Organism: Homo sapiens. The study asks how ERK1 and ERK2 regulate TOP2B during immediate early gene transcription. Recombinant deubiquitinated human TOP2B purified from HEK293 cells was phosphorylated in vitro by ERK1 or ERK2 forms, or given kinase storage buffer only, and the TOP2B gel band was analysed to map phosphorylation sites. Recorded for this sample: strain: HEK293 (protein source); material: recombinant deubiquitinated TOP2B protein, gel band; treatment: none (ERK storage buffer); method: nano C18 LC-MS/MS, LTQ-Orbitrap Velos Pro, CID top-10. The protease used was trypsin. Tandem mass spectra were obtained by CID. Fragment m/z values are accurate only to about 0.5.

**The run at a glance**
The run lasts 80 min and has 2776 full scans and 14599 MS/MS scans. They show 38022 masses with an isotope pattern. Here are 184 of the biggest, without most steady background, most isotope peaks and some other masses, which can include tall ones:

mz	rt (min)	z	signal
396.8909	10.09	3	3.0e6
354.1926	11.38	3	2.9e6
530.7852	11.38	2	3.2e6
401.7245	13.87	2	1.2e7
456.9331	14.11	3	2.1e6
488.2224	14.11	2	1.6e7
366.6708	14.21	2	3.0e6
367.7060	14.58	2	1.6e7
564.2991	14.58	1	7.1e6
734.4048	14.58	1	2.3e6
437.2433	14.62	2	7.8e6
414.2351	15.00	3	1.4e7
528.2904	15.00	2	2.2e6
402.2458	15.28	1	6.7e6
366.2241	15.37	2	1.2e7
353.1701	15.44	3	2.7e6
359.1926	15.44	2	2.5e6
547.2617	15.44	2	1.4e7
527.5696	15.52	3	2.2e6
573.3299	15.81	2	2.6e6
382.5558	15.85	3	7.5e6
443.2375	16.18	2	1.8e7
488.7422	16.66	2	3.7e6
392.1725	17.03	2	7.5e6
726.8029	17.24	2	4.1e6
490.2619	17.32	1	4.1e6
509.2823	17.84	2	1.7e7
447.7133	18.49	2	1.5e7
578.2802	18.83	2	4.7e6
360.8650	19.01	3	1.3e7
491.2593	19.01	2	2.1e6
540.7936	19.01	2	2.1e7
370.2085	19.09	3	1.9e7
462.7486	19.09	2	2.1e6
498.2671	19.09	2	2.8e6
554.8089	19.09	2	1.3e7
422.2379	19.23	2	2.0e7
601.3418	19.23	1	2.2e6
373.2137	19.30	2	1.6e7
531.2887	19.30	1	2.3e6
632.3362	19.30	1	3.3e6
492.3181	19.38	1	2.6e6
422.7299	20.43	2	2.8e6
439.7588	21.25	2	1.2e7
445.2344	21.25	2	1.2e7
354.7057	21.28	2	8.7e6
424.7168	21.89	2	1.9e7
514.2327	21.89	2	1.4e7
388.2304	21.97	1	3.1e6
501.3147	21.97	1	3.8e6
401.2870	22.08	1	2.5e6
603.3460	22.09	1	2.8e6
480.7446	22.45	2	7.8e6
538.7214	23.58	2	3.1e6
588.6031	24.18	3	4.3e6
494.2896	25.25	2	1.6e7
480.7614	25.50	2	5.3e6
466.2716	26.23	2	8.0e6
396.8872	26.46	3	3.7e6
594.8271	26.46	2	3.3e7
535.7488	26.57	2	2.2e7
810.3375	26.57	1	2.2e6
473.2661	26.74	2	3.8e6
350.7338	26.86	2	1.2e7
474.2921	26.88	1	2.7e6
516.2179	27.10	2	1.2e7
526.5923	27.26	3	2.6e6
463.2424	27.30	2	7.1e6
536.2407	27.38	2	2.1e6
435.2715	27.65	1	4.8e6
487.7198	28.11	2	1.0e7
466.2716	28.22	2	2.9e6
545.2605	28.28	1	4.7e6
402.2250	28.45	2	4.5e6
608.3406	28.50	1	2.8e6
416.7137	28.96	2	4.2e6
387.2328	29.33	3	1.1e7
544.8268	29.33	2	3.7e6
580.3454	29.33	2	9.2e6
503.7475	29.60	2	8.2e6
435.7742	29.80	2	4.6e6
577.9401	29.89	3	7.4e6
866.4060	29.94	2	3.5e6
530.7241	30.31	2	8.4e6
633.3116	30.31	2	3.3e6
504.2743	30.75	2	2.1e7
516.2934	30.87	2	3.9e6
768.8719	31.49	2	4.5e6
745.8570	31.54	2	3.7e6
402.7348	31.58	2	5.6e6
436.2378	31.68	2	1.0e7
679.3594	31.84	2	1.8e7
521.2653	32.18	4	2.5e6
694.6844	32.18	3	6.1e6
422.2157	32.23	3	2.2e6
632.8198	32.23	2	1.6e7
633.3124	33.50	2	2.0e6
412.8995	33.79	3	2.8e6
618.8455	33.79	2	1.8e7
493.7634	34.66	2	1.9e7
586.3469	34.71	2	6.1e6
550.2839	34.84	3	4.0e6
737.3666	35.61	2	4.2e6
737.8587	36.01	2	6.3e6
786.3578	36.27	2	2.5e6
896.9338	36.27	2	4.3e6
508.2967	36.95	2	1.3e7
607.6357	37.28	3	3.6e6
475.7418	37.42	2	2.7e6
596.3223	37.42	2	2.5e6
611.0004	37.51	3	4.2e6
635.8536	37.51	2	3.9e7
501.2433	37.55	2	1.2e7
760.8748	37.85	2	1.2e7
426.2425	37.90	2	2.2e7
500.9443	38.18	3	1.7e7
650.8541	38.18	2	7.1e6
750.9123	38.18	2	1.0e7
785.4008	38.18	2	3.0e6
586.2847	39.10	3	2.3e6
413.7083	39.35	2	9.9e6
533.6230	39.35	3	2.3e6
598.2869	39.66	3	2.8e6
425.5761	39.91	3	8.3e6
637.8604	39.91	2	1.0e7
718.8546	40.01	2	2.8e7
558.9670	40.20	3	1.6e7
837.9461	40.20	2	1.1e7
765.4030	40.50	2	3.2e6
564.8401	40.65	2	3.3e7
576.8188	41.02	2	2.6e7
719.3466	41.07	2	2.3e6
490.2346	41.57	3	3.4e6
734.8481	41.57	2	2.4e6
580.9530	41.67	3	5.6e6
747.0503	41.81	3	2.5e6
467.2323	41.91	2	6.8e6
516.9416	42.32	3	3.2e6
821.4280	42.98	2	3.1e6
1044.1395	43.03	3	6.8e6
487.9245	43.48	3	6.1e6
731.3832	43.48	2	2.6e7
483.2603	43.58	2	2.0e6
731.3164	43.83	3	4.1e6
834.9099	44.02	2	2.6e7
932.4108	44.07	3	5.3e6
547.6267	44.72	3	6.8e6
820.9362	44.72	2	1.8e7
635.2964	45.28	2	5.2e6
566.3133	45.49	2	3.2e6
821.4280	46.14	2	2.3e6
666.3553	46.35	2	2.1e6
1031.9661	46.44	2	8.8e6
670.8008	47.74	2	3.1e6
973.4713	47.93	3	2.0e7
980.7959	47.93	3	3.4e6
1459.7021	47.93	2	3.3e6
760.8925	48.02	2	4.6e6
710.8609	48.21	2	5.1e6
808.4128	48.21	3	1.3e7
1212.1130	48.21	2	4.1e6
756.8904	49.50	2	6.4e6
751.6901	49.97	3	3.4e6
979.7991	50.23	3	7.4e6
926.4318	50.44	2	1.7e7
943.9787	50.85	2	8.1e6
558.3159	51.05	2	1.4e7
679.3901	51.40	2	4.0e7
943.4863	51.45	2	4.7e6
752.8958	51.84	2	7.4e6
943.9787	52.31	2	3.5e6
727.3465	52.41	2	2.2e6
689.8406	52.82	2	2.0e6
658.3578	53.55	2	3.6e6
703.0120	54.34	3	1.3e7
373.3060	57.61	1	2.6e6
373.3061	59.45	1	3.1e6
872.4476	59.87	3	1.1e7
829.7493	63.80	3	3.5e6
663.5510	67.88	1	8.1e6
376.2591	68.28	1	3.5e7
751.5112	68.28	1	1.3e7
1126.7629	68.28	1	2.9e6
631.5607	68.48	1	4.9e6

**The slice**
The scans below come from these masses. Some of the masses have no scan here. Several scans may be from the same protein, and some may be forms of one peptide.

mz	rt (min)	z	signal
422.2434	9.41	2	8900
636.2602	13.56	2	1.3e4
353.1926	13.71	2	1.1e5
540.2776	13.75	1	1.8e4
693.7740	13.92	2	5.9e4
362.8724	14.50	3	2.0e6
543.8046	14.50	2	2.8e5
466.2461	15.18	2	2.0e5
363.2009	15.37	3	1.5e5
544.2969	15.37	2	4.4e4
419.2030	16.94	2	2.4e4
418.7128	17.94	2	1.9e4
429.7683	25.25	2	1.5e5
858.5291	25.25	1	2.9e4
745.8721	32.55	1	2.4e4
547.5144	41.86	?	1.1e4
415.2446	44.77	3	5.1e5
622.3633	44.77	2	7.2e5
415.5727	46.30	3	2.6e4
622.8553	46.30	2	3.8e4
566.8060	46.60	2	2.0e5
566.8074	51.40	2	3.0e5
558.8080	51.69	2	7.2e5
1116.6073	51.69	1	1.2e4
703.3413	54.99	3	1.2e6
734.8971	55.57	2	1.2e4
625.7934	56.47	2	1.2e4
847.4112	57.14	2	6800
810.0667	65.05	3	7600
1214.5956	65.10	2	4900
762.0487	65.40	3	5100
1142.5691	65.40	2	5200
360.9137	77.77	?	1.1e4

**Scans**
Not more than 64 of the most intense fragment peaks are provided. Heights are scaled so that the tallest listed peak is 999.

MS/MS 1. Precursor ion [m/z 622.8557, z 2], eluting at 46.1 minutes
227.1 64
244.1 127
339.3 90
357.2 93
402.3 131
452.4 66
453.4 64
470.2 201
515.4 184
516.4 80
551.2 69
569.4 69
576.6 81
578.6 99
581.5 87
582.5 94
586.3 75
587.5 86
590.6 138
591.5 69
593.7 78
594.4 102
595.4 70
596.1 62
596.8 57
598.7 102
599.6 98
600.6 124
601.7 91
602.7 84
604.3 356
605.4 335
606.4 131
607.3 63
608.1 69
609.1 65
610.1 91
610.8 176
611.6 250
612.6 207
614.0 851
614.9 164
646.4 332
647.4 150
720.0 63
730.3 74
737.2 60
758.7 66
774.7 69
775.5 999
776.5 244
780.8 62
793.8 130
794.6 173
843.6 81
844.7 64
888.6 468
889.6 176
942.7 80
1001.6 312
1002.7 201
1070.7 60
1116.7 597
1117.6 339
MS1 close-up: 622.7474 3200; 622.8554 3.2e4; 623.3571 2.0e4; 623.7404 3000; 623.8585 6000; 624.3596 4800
Annotated peaks: b2-NH3 (227.1), b2 (244.1), b3-H2O (339.3), b3 (357.2), y3 (402.3), b4-H2O (452.4), y4 (515.4), y4 iso1 (516.4), b5-NH3 (582.5), precursor-H2O²⁺ (614.0), y5 (646.4), y5 iso1 (647.4), b6 (730.3), y6 (775.5), y6 iso1 (776.5), b7 (843.6), y7 (888.6), y7 iso1 (889.6), b8 (942.7), y8 (1001.6), y8 iso1 (1002.7), b9 (1070.7), y9 (1116.7), y9 iso1 (1117.6)
Best match: KDLIQ(+0.98)MLVQR [almost certain, 99%]

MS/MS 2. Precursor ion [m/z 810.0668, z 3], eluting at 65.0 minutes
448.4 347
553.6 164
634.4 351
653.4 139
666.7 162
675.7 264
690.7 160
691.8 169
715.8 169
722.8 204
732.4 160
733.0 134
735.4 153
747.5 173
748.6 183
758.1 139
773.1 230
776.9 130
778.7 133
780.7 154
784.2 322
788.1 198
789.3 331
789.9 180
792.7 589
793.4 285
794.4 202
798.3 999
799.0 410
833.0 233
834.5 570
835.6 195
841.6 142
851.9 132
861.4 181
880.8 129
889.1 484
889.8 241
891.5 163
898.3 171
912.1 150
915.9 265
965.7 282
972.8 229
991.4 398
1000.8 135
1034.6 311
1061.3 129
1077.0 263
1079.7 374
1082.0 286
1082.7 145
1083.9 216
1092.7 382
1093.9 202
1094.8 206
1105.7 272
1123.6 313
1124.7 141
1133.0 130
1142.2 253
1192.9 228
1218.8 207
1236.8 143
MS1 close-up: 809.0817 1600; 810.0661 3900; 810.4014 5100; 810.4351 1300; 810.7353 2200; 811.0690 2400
Annotated peaks: y4 (448.4), y5 (634.4), y11²⁺ (653.4), b13²⁺ (675.7), b14²⁺ (732.4), y6 (747.5), b15²⁺ (798.3), y7 (834.5), y7 iso1 (835.6), b16²⁺ (841.6), b17-H2O²⁺ (889.1), y8 (965.7), b18²⁺ (991.4), b19²⁺ (1034.6), y9 (1079.7), b11 (1123.6), b11 iso1 (1124.7), y10 (1192.9)
Best match: SGTPSGPDFNYILNMSLWSLTK [highly likely, 90%]

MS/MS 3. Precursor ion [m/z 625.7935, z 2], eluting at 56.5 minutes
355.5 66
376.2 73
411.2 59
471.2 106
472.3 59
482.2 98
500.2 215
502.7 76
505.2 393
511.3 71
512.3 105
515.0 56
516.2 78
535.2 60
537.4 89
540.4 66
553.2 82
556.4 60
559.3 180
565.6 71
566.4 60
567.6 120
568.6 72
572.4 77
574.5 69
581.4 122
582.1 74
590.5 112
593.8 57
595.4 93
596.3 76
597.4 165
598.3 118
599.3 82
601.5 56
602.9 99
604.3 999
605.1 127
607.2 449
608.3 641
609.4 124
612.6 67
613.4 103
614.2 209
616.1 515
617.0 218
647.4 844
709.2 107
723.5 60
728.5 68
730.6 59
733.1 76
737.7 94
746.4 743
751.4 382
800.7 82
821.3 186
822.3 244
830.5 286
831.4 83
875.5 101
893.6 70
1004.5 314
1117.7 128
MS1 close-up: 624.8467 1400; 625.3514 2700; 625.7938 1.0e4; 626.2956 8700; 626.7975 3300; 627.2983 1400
Annotated peaks: y3 (376.2), b4-H2O (411.2), b5-H2O (482.2), b5 (500.2), y4 (505.2), y5 (604.3), y5 iso1 (605.1), b6 (647.4), b7-H2O (728.5), b7 (746.4), y6 (751.4), y7 (822.3), b9 (1004.5), b10 (1117.7)
Best match: EDLAAFVEELD [almost certain, 99%]

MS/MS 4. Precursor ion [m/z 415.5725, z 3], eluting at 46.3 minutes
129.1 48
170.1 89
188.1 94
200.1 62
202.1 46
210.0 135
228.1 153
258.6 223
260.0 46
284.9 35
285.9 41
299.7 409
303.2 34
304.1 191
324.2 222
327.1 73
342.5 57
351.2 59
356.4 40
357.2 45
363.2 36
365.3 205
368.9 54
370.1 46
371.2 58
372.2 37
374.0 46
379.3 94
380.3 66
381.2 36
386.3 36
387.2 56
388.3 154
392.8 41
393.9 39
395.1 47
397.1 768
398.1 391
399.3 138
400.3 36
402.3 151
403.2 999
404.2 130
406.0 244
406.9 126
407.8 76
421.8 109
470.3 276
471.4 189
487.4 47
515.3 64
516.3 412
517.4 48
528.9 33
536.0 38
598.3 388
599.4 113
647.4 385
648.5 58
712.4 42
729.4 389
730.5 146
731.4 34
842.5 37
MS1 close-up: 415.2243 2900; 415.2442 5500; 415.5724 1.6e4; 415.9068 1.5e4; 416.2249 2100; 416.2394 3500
Annotated peaks: y3²⁺ (202.1), y4²⁺ (258.6), b5²⁺ (299.7), y2 (304.1), y5²⁺ (324.2), b3 (357.2), b6²⁺ (365.3), y6²⁺ (388.3), y3 (403.2), y3 iso1 (404.2), b7²⁺ (421.8), b4 (470.3), y4 (516.3), y4 iso1 (517.4), b5 (598.3), b5 iso1 (599.4), y5 (647.4), y5 iso1 (648.5), b6 (729.4), b6 iso1 (730.5), b7 (842.5)
Best match: KDLIQMLVQ(+0.98)R [almost certain, 99%]

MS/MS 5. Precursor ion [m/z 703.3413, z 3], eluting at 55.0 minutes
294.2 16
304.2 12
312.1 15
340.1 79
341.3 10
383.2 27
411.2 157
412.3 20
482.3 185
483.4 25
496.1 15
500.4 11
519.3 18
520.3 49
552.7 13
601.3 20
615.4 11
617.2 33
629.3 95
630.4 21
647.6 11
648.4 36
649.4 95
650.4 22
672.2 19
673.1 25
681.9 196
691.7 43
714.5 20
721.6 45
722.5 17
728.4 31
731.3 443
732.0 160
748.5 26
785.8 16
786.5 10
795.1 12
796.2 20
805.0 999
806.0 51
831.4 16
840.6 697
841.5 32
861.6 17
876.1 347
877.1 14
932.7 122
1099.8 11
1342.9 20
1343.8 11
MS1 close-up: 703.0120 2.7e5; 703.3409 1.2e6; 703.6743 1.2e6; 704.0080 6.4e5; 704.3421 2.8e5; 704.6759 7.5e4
Annotated peaks: b3-H2O (340.1), b4-H2O (411.2), b4-H2O iso1 (412.3), b5-H2O or y12-H2O³⁺ (482.3), y4 (520.3), b6-H2O (629.3), b6-H2O iso1 (630.4), y5 (649.4), y5 iso1 (650.4), y11²⁺ (681.9), b13-H2O²⁺ (721.6), b7-H2O (728.4), y12²⁺ (731.3), y6 (748.5), y13²⁺ (805.0), y14²⁺ (840.6), y15²⁺ (876.1), y16²⁺ (932.7), b12-H2O (1342.9), b12-H2O iso1 (1343.8)
Best match: EDLAAFVEELDKVESQ(+0.98)ER [highly likely, 95%]

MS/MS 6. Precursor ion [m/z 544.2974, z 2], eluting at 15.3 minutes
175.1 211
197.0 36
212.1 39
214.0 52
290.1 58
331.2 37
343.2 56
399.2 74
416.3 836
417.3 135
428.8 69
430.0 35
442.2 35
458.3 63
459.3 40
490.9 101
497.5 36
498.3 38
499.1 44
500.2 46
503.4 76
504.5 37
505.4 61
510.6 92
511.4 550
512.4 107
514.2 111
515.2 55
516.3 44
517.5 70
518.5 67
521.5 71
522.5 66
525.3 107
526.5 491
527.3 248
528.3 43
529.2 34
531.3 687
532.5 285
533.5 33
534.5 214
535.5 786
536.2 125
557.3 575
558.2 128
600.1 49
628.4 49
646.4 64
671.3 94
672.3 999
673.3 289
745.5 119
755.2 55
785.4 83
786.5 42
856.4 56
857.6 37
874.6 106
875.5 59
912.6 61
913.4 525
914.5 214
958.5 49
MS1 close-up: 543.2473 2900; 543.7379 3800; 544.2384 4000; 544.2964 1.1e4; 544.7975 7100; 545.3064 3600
Annotated peaks: y1 (175.1), b2-NH3 (197.0), b3 (343.2), y3-NH3 (399.2), y3 (416.3), y3 iso1 (417.3), b4 (442.2), y4 (531.3), y4 iso1 (532.5), precursor-H2O²⁺ (535.5), precursor-NH3²⁺ (536.2), b5 (557.3), b5 iso1 (558.2), y5-H2O (628.4), y5 (646.4), b6 (672.3), b6 iso1 (673.3), y6 (745.5), b7 (785.4), b7 iso1 (786.5), y7-H2O (856.4), y7 (874.6), y7 iso1 (875.5), b8 (913.4), b8 iso1 (914.5)
Best match: GREVN(+0.98)DLKR [almost certain, 99%]

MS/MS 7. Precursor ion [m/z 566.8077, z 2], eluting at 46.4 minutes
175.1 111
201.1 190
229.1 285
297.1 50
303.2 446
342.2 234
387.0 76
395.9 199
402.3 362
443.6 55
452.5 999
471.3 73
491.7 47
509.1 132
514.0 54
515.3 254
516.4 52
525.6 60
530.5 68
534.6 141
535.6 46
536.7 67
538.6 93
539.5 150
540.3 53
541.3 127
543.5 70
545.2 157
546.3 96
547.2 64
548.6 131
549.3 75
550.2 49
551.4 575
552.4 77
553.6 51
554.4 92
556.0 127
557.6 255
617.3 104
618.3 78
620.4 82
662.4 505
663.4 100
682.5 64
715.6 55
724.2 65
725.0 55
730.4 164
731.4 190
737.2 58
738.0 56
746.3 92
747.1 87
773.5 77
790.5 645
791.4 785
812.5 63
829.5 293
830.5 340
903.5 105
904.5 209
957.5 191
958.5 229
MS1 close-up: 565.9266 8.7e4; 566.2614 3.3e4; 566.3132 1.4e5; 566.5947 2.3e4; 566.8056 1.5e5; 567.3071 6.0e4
Relative to scan 1, the neutral mass is about 112.10 Da lighter. The peaks in common include that scan's y3 and y4. Moved by the same mass: that scan's b6 to 618.3 (b5 here), b7 to 731.4 (b6 here), b8 to 830.5 (b7 here), b9 to 958.5 (b8 here).
Annotated peaks: y1 (175.1), a2 (201.1), b2 (229.1), y2 (303.2), b3 (342.2), y3 (402.3), y7²⁺ (452.5), b4 (471.3), y4 (515.3), y4 iso1 (516.4), b5 (618.3), y5 (662.4), y5 iso1 (663.4), b6 (731.4), y6-H2O (773.5), y6 (791.4), b7-H2O (812.5), b7 (830.5), y7 (904.5), b8 (958.5)
Best match: DLIQ(+0.98)M(+15.99)LVQR [highly likely, 95%]

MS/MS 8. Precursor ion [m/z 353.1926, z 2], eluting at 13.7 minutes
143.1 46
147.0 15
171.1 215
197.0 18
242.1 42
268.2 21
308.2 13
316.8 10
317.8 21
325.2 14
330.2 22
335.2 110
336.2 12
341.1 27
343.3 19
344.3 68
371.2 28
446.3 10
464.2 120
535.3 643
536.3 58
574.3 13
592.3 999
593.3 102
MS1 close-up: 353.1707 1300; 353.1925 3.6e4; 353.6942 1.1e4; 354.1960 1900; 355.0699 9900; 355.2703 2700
Annotated peaks: a2 (143.1), b2 (171.1), b3 (242.1), y5²⁺ (268.2), y3 (335.2), precursor-H2O²⁺ (344.3), b4 (371.2), y4 (464.2), y5 (535.3), y5 iso1 (536.3), y6-H2O (574.3), y6 (592.3), y6 iso1 (593.3)
Best match: LGAESTK [almost certain, 99%]

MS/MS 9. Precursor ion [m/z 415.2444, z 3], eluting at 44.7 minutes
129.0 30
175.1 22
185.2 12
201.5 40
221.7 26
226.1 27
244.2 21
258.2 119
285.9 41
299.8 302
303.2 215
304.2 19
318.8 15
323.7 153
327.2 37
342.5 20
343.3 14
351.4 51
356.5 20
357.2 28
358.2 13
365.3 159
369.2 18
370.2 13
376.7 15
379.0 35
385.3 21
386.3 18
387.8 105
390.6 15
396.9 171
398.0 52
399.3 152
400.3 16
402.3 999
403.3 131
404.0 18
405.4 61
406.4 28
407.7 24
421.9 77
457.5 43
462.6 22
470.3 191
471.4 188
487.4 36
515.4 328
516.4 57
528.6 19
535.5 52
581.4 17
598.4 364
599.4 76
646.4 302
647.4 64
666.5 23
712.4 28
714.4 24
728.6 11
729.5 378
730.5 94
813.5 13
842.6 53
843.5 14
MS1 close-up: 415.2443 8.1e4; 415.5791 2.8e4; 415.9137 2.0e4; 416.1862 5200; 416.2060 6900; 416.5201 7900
Compared with scan 4, the neutral mass is about 0.98 Da lighter. Recurring here: scan 4's b5, b5²⁺, b6, b6²⁺, b7, b7²⁺, y4²⁺ and y5²⁺.
Annotated peaks: y1 (175.1), b2-H2O (226.1), b2 (244.2), y4²⁺ (258.2), b5²⁺ (299.8), y2 (303.2), y5²⁺ (323.7), b3 (357.2), b6²⁺ (365.3), y3-NH3 (385.3), y6²⁺ (387.8), y3 (402.3), y3 iso1 (403.3), b7²⁺ (421.9), b4 (470.3), y4 (515.4), y4 iso1 (516.4), b9²⁺ (535.5), b5 (598.4), b5 iso1 (599.4), y5 (646.4), y5 iso1 (647.4), b6-NH3 (712.4), b6 (729.5), b6 iso1 (730.5), b7 (842.6), b7 iso1 (843.5)
Best match: KDLIQMLVQR [almost certain, 99%]

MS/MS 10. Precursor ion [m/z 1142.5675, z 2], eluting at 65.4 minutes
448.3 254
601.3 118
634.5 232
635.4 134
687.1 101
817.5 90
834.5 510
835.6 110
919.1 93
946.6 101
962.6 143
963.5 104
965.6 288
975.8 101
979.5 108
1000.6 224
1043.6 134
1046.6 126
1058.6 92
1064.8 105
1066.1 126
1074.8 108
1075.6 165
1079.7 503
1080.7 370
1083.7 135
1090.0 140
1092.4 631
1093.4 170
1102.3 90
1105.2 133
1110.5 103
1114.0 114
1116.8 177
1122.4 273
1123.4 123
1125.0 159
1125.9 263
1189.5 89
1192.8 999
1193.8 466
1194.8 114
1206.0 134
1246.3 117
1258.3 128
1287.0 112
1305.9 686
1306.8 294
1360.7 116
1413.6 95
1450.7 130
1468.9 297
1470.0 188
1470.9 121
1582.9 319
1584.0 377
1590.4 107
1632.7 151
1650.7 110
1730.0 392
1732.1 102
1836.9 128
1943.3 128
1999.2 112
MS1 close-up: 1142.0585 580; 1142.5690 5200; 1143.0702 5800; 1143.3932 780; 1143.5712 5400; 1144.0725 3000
Against scan 2, this peptide measures about 144.06 Da lighter. Shared peaks include that scan's y4, y5, y7, y8, y9 and y10. Shifted by that mass: that scan's b11 to 979.5 (b9 here).
Annotated peaks: y4 (448.3), y5 (634.5), y7-NH3 (817.5), y7 (834.5), y7 iso1 (835.6), y8 (965.6), b9 (979.5), y18²⁺ (1043.6), b10-NH3 (1075.6), y9 (1079.7), y9 iso1 (1080.7), y19²⁺ (1092.4), y10 (1192.8), y10 iso1 (1193.8), y11 (1305.9), y11 iso1 (1306.8), b13 (1450.7), y12 (1468.9), y12 iso1 (1470.0), y13 (1582.9), y13 iso1 (1584.0), b15-H2O (1632.7), b15 (1650.7), y14 (1730.0), b16 (1836.9), y17 (1999.2)
Best match: TPSGPDFNYILNMSLWSLTK [almost certain, 99%]

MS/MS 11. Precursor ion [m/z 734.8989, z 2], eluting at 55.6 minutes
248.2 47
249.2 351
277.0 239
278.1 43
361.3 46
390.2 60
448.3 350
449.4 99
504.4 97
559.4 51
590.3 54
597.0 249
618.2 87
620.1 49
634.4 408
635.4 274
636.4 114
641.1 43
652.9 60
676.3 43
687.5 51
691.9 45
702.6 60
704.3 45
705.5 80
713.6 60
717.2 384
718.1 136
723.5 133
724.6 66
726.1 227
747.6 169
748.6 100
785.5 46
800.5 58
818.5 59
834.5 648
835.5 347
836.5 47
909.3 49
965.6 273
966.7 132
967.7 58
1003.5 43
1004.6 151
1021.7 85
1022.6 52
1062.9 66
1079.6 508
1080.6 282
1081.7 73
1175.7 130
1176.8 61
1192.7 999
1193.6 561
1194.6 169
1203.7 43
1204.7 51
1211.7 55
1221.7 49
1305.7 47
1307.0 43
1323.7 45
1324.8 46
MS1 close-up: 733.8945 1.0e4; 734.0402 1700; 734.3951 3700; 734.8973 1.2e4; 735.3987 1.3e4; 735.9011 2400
Against scan 10, this peptide measures about 815.34 Da lighter. Recurring here: that scan's y4, y5, y7, y8, y9 and y10. Moved by the same mass: scan 10's b13 to 635.4 (b5 here), b16 to 1021.7 (b8 here).
Annotated peaks: y2 (248.2), a2 (249.2), b2 (277.0), y3 (361.3), b3 (390.2), y4 (448.3), y4 iso1 (449.4), b4 (504.4), y10²⁺ (597.0), b5-NH3 (618.2), y5 (634.4), b5 (635.4), b5 iso1 (636.4), b6-H2O (704.3), precursor-H2O²⁺ (726.1), y6 (747.6), y6 iso1 (748.6), b7-NH3 (818.5), y7 (834.5), y8 (965.6), y8 iso1 (966.7), b8-H2O (1003.5), b8 (1021.7), b8 iso1 (1022.6), y9 (1079.6), y9 iso1 (1080.6), y10-NH3 (1175.7), y10-NH3 iso1 (1176.8), y10 (1192.7), y10 iso1 (1193.6), b10-H2O (1203.7), b10-NH3 (1204.7), b10 (1221.7)
Best match: YILNMSLWSLTK [almost certain, 99%]

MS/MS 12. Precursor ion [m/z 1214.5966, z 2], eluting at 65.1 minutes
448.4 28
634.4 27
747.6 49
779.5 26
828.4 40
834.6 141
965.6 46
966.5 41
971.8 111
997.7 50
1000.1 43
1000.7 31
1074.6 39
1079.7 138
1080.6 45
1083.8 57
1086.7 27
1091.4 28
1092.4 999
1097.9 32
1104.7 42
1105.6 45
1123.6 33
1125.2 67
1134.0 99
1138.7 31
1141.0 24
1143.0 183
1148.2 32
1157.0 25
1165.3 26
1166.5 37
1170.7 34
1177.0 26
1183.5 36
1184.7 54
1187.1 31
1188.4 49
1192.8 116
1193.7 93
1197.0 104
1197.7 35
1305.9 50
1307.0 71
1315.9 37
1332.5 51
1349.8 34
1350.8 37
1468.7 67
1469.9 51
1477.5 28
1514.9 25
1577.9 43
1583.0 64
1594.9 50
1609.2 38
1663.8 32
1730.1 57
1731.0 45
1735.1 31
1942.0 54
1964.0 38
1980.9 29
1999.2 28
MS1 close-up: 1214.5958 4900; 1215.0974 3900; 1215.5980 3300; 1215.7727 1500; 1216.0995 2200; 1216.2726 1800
The same neutral mass as scan 2, at another charge and at about the same time. Recurring here: that scan's b11, y4, y5, y6, y7, y8, y9 and y10.
Annotated peaks: y4 (448.4), y5 (634.4), y6 (747.6), b9-H2O (828.4), y7 (834.6), y8 (965.6), y16²⁺ (971.8), y9 (1079.7), y9 iso1 (1080.6), y19²⁺ (1092.4), b11-H2O (1105.6), b11 (1123.6), y20-H2O²⁺ (1134.0), y20²⁺ (1143.0), y10 (1192.8), y10 iso1 (1193.7), y11 (1305.9), b13 (1349.8), b15-NH3 (1577.9), y13 (1583.0), b15 (1594.9), y14 (1730.1), y14 iso1 (1731.0), y16 (1942.0), b18-NH3 (1964.0), y17 (1999.2)
Best match: SGTPSGPDFNYILNMSLWSLTK [almost certain, 99%]

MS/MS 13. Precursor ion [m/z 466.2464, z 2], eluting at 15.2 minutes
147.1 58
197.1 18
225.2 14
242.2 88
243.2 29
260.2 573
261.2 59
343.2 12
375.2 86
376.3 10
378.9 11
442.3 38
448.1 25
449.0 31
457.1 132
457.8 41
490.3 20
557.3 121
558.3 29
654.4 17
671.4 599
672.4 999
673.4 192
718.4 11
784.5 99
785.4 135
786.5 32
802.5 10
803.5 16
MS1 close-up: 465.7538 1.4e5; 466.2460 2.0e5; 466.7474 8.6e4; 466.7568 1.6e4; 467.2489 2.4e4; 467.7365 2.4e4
Relative to scan 6, the neutral mass is about 156.10 Da lighter. Shared peaks include scan 6's b3, b4, b5, b6 and b7. Moved by the same mass: scan 6's y3 to 260.2 (y2 here), y4 to 375.2 (y3 here).
Annotated peaks: y1 (147.1), b2-NH3 (197.1), y2-H2O (242.2), y2 (260.2), b3 (343.2), y3 (375.2), y3 iso1 (376.3), b4 (442.3), precursor-H2O²⁺ (457.1), b5 (557.3), b5 iso1 (558.3), b6-H2O (654.4), b6 (672.4), b6 iso1 (673.4), b7 (785.4), b7 iso1 (786.5)
Best match: GREVN(+0.98)DLK [almost certain, 99%]

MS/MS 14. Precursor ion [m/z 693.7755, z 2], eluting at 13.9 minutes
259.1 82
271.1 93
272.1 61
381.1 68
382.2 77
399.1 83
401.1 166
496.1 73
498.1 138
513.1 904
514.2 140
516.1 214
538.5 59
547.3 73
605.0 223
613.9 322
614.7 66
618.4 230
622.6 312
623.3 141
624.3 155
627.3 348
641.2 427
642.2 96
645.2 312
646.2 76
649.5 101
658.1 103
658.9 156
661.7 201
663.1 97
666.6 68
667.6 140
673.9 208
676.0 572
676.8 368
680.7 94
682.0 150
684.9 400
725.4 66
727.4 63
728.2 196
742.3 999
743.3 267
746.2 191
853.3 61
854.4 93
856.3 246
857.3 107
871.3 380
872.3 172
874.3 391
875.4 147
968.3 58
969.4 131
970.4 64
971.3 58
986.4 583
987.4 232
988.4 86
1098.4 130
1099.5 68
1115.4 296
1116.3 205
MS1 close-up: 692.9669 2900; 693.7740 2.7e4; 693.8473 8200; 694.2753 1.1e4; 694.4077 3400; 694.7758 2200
Annotated peaks: y2 (271.1), b3 (272.1), y3-H2O (381.1), y3-NH3 (382.2), y3 (399.1), b4 (401.1), y4-NH3 (496.1), b5-H2O (498.1), y4 (513.1), y4 iso1 (514.2), b5 (516.1), y10²⁺ (622.6), y5 (641.2), y5 iso1 (642.2), b6 (645.2), b6 iso1 (646.2), precursor-H2O²⁺ (684.9), y6-NH3 (725.4), b7-H2O (728.2), y6 (742.3), y6 iso1 (743.3), b7 (746.2), y7-H2O (853.3), b8-H2O (856.3), y7 (871.3), y7 iso1 (872.3), b8 (874.3), b8 iso1 (875.4), y8-H2O (968.3), y8 (986.4), y8 iso1 (987.4), b10-H2O or y9-NH3 (1098.4), y9 (1115.4)
Best match: AAEEDETQNQHD [almost certain, 99%]

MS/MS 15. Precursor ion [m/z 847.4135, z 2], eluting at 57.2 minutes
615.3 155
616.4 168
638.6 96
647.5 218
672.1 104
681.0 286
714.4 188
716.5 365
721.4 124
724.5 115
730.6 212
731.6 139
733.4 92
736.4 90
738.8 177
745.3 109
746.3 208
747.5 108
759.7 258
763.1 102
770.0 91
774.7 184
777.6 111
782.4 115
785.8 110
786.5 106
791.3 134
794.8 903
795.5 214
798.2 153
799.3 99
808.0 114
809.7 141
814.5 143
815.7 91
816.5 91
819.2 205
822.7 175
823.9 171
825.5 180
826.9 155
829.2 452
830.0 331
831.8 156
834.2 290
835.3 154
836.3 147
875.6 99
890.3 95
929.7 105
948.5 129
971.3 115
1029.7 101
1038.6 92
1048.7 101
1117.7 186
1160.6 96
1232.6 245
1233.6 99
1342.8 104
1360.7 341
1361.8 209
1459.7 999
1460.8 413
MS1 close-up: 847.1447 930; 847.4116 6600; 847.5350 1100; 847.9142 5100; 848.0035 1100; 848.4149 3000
Relative to scan 3, the neutral mass is about 443.24 Da heavier. The peaks in common include that scan's b6, b7 and b10. Moved by the same mass: that scan's y4 to 948.5 (y8 here).
Annotated peaks: b6 (647.5), y13-H2O²⁺ (716.5), b7 (746.3), b7 iso1 (747.5), b14²⁺ (794.8), b8 (875.6), y8 (948.5), b10 (1117.7), b11 (1232.6), b11 iso1 (1233.6), b12-H2O (1342.8), b12 (1360.7), b12 iso1 (1361.8), b13 (1459.7), b13 iso1 (1460.8)
Best match: EDLAAFVEELDKVES [almost certain, 99%]

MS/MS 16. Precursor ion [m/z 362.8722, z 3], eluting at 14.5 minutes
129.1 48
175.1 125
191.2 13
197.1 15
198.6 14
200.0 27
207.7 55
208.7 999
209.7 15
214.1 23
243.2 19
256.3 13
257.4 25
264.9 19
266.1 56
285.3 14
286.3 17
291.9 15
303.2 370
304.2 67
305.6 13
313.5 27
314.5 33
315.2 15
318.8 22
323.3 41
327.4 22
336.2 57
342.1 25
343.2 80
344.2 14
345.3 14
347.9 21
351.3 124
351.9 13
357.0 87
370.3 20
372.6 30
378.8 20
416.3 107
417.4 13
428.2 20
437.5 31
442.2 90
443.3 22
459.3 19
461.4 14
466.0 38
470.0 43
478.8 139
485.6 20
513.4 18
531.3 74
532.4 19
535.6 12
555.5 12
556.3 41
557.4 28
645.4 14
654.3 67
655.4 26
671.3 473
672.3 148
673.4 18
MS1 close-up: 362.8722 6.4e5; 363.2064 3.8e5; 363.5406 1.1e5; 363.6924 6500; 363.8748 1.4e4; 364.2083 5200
Against scan 6, this peptide measures about 0.99 Da lighter. Recurring here: that scan's b3, b4, y1, y3 and y4.
Annotated peaks: y1 (175.1), y3²⁺ (208.7), b2 (214.1), y4²⁺ (266.1), y2 (303.2), y5²⁺ (323.3), b6²⁺ (336.2), b3 (343.2), precursor-H2O³⁺ (357.0), y6²⁺ (372.6), y3 (416.3), y3 iso1 (417.4), b4 (442.2), b4 iso1 (443.3), y4 (531.3), y4 iso1 (532.4), b5 (556.3), b6 (671.3), b6 iso1 (672.3)
Best match: GREVNDLKR [almost certain, 99%]

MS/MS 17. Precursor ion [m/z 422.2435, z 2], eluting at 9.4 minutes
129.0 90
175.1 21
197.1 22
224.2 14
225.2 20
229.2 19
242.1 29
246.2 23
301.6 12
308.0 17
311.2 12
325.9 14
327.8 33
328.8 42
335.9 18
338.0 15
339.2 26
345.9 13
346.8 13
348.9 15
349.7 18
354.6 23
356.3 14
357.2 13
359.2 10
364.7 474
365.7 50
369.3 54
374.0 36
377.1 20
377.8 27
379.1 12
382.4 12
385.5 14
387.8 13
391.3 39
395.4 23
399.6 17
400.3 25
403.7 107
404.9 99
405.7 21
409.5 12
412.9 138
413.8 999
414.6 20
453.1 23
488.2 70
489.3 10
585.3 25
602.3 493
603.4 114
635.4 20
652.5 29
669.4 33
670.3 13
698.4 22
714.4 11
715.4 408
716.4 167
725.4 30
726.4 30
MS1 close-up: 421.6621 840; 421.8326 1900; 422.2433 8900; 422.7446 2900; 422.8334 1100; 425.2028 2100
Annotated peaks: y1 (175.1), b2-NH3 (225.2), b2 (242.1), y2 (246.2), b3-NH3 (339.2), precursor-H2O²⁺ (412.9), y4 (488.2), y4 iso1 (489.3), y5-NH3 (585.3), y5 (602.3), y5 iso1 (603.4), b6 (669.4), b6 iso1 (670.3), y6-NH3 (698.4), y6 (715.4), y6 iso1 (716.4)
Best match: KLNNQAR [almost certain, 99%]

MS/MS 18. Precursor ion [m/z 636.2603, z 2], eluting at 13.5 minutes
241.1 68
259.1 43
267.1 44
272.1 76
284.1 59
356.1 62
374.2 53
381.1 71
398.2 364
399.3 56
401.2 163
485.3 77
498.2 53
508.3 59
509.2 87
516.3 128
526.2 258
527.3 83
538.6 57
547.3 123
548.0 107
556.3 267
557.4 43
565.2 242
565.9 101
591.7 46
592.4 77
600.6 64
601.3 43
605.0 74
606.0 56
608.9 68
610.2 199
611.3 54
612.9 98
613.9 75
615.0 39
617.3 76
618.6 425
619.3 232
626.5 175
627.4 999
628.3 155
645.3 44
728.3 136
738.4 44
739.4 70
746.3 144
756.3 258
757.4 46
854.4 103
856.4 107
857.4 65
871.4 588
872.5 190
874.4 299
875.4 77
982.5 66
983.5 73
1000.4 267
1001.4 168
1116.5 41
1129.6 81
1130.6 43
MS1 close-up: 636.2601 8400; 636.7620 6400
Against scan 14, this peptide measures about 115.03 Da lighter. The peaks in common include that scan's b3, b4, b5, b6, b7 and b8. Moved by the same mass: that scan's y3 to 284.1 (y2 here), y4 to 398.2 (y3 here), y5 to 526.2 (y4 here), y7 to 756.3 (y6 here), y8 to 871.4 (y7 here).
Annotated peaks: y2-NH3 (267.1), b3 (272.1), y2 (284.1), y3-NH3 (381.1), y3 (398.2), y3 iso1 (399.3), b4 (401.2), b5-H2O (498.2), y4-H2O (508.3), y4-NH3 (509.2), b5 (516.3), y4 (526.2), y4 iso1 (527.3), y9-H2O²⁺ (556.3), y9²⁺ (565.2), y5-NH3 (610.2), y5-NH3 iso1 (611.3), a6 (617.3), b6 (645.3), b7-H2O (728.3), y6-H2O (738.4), y6-NH3 (739.4), b7 (746.3), y6 (756.3), y6 iso1 (757.4), y7-NH3 (854.4), b8-H2O (856.4), y7 (871.4), y7 iso1 (872.5), b8 (874.4), b8 iso1 (875.4), y8-NH3 (983.5), y8 (1000.4), y8 iso1 (1001.4), b10 (1116.5), y9 (1129.6), y9 iso1 (1130.6)
Best match: AAEEDETQNQH [almost certain, 99%]

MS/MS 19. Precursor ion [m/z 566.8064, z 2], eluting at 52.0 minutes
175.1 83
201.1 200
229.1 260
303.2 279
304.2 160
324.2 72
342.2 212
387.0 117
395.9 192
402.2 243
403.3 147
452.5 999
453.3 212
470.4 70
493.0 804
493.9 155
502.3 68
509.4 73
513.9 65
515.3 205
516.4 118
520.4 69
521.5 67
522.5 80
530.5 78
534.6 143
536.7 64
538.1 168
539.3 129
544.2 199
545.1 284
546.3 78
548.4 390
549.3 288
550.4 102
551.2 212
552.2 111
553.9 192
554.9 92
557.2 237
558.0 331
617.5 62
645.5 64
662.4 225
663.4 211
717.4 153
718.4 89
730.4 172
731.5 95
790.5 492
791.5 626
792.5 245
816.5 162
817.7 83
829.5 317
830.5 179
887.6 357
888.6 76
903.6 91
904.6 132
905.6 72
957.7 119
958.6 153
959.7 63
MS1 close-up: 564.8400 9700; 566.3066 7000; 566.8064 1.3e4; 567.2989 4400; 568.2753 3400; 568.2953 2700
The same precursor as scan 7, but 6 min later. A modification may sit on another residue here, which would move the fragments between the two sites. Recurring here: scan 7's b2, b3, b8, y1, y6 and y7.
Annotated peaks: y1 (175.1), a2 (201.1), b2 (229.1), y2 (304.2), b3-H2O (324.2), b3 (342.2), y3 (403.3), b4 (470.4), y8²⁺ (509.4), precursor-H2O²⁺ (558.0), b5 (617.5), y5-H2O (645.5), y5 (663.4), b6 (730.4), b6 iso1 (731.5), y6 (791.5), y6 iso1 (792.5), b7 (829.5), b7 iso1 (830.5), y7-NH3 (887.6), y7-NH3 iso1 (888.6), y7 (904.6), y7 iso1 (905.6), b8 (958.6), b8 iso1 (959.7)
Best match: DLIQM(+15.99)LVQ(+0.98)R [highly likely, 85%] or DLIQ(+0.98)M(+15.99)LVQR [less likely, 5%]

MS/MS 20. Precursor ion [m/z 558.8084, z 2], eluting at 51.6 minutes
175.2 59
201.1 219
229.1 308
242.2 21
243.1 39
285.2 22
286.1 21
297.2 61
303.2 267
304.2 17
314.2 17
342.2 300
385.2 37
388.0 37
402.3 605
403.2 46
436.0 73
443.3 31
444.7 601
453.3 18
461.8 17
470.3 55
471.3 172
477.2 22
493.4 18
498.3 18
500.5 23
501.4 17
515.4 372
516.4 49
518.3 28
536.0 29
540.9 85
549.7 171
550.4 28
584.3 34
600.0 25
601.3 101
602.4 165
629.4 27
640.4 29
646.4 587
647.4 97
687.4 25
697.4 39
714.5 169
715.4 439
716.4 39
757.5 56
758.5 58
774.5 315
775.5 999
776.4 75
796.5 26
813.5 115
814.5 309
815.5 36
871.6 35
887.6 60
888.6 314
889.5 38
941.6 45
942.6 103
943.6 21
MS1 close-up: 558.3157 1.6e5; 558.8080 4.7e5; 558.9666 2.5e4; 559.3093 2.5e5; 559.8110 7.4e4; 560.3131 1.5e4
Against scan 19, the neutral mass is about 16.00 Da lighter. The peaks in common include scan 19's b2, b3 and y1. Shifted by that mass: that scan's b8 to 942.6, y6 to 775.5, y7 to 888.6.
Annotated peaks: y1 (175.2), a2 (201.1), b2 (229.1), y2-H2O (285.2), y2 (303.2), b3 (342.2), y3-NH3 (385.2), y3 (402.3), y3 iso1 (403.2), a4 (443.3), y7²⁺ (444.7), b4-H2O (453.3), b4 (471.3), y4-NH3 (498.3), y4 (515.4), y4 iso1 (516.4), precursor-H2O²⁺ (549.7), b5-H2O (584.3), b5 (602.4), y5-NH3 (629.4), y5 (646.4), y5 iso1 (647.4), a6 (687.4), b6-H2O (697.4), b6 (715.4), b6 iso1 (716.4), y6-NH3 (758.5), y6 (775.5), y6 iso1 (776.4), b7-H2O (796.5), b7 (814.5), b7 iso1 (815.5), y7-NH3 (871.6), y7 (888.6), y7 iso1 (889.5), b8 (942.6), b8 iso1 (943.6)
Best match: DLIQ(+0.98)MLVQR [almost certain, 99%]

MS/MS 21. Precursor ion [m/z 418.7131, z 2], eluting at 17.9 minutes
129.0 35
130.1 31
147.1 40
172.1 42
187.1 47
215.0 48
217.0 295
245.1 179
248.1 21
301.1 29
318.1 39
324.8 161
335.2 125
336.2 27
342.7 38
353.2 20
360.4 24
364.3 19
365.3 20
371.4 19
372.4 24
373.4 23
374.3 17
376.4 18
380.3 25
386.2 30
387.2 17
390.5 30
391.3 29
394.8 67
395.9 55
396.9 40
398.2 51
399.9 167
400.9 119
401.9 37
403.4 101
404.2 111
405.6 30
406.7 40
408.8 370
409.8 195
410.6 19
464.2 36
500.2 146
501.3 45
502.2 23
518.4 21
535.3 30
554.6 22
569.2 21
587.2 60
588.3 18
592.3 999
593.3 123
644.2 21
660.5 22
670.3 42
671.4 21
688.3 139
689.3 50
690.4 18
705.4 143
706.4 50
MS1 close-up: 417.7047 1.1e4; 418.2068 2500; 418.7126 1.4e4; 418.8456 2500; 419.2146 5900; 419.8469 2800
Compared with scan 8, this peptide measures about 131.04 Da heavier. The peaks in common include scan 8's y3, y4, y5 and y6.
Annotated peaks: y1 (147.1), a2 (217.0), b2 (245.1), y2 (248.1), y3-NH3 (318.1), y3 (335.2), y4 (464.2), y5 (535.3), y6 (592.3), y6 iso1 (593.3), y7-NH3 (688.3), y7-NH3 iso1 (689.3), y7 (705.4), y7 iso1 (706.4)
Best match: MLGAESTK [almost certain, 99%]

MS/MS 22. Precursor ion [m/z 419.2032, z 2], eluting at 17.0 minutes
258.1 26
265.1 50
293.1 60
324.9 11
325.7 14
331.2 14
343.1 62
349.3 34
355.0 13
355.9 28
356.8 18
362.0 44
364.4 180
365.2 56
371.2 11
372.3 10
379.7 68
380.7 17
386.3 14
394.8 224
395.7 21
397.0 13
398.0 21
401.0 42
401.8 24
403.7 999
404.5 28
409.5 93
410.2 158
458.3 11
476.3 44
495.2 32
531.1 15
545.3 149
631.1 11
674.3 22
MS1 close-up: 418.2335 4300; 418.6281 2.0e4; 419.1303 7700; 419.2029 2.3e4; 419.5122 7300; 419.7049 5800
Annotated peaks: a2 (265.1), b2 (293.1), y3 (343.1), precursor-H2O²⁺ (410.2), b4 (495.2), y5 (545.3), y6 (674.3)
Best match: YESDPVK [highly likely, 95%]

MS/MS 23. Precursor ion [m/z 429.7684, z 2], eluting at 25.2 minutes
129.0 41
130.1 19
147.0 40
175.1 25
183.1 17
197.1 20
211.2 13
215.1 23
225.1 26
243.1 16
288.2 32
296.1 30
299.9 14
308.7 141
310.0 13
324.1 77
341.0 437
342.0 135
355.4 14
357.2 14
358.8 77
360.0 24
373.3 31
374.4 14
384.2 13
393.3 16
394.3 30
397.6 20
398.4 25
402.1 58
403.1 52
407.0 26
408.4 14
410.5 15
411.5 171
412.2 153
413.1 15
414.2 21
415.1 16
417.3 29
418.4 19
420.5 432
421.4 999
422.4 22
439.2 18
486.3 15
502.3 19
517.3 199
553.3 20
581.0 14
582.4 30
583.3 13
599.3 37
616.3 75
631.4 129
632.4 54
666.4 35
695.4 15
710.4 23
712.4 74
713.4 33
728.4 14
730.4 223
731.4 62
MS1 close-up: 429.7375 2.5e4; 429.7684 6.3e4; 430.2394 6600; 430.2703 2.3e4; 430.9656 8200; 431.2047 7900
Annotated peaks: y1-H2O (129.0), y1 (147.0), y3 (373.3), precursor-H2O²⁺ (420.5), b5-NH3 (582.4), b5-NH3 iso1 (583.3), b5 (599.3), y5 (631.4), y5 iso1 (632.4), y6 (730.4), y6 iso1 (731.4)
Best match: KVEELIK [almost certain, 99%]

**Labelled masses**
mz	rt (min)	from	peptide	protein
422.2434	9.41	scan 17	KLNNQAR	TOP2B (or a close relative)
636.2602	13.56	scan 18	AAEEDETQNQH	TOP2B
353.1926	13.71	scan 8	LGAESTK	TOP2B
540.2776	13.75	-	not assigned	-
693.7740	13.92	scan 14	AAEEDETQNQHD	TOP2B
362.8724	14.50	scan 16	GREVNDLKR	TOP2B
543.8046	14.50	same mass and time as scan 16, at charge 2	GREVNDLKR	TOP2B
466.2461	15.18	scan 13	GREVN(+0.98)DLK	TOP2B
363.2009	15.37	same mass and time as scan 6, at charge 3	GREVN(+0.98)DLKR	TOP2B
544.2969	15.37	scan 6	GREVN(+0.98)DLKR	TOP2B
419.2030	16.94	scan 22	YESDPVK	TOP2B
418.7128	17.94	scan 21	MLGAESTK	TOP2B
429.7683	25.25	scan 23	KVEELIK	TOP2B
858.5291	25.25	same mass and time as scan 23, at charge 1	KVEELIK	TOP2B
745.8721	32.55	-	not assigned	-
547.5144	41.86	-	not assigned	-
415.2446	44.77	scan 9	KDLIQMLVQR	TOP2B
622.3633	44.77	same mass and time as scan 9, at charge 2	KDLIQMLVQR	TOP2B
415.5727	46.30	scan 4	KDLIQMLVQ(+0.98)R	TOP2B
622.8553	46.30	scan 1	KDLIQ(+0.98)MLVQR	TOP2B
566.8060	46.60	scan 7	DLIQ(+0.98)M(+15.99)LVQR	TOP2B
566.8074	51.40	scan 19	DLIQM(+15.99)LVQ(+0.98)R (site uncertain)	TOP2B
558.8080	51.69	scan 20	DLIQ(+0.98)MLVQR	TOP2B
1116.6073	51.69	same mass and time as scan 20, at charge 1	DLIQ(+0.98)MLVQR	TOP2B
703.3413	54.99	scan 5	EDLAAFVEELDKVESQ(+0.98)ER	TOP2B
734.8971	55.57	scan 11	YILNMSLWSLTK	TOP2B
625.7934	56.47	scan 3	EDLAAFVEELD	TOP2B
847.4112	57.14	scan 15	EDLAAFVEELDKVES	TOP2B
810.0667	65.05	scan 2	SGTPSGPDFNYILNMSLWSLTK	TOP2B
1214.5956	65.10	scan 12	SGTPSGPDFNYILNMSLWSLTK	TOP2B
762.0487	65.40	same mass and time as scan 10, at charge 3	TPSGPDFNYILNMSLWSLTK	TOP2B
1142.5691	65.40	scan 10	TPSGPDFNYILNMSLWSLTK	TOP2B
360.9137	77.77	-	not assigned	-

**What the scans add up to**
- Scans 1, 2, 3, 4, 5, 6, 7, 8, 9, 10, 11, 12, 13, 14, 15, 16, 17, 18, 19, 20, 21, 22 and 23: 17 peptides of DNA topoisomerase 2-beta (TOP2B, Q02880). These scans cover residues 1061-1074, 1092-1101, 1103-1109, 1118-1129, 1135-1156, 1158-1164, 1170-1178 and 1187-1204 of its 1626 residues. 1 of the peptides could also come from a close relative.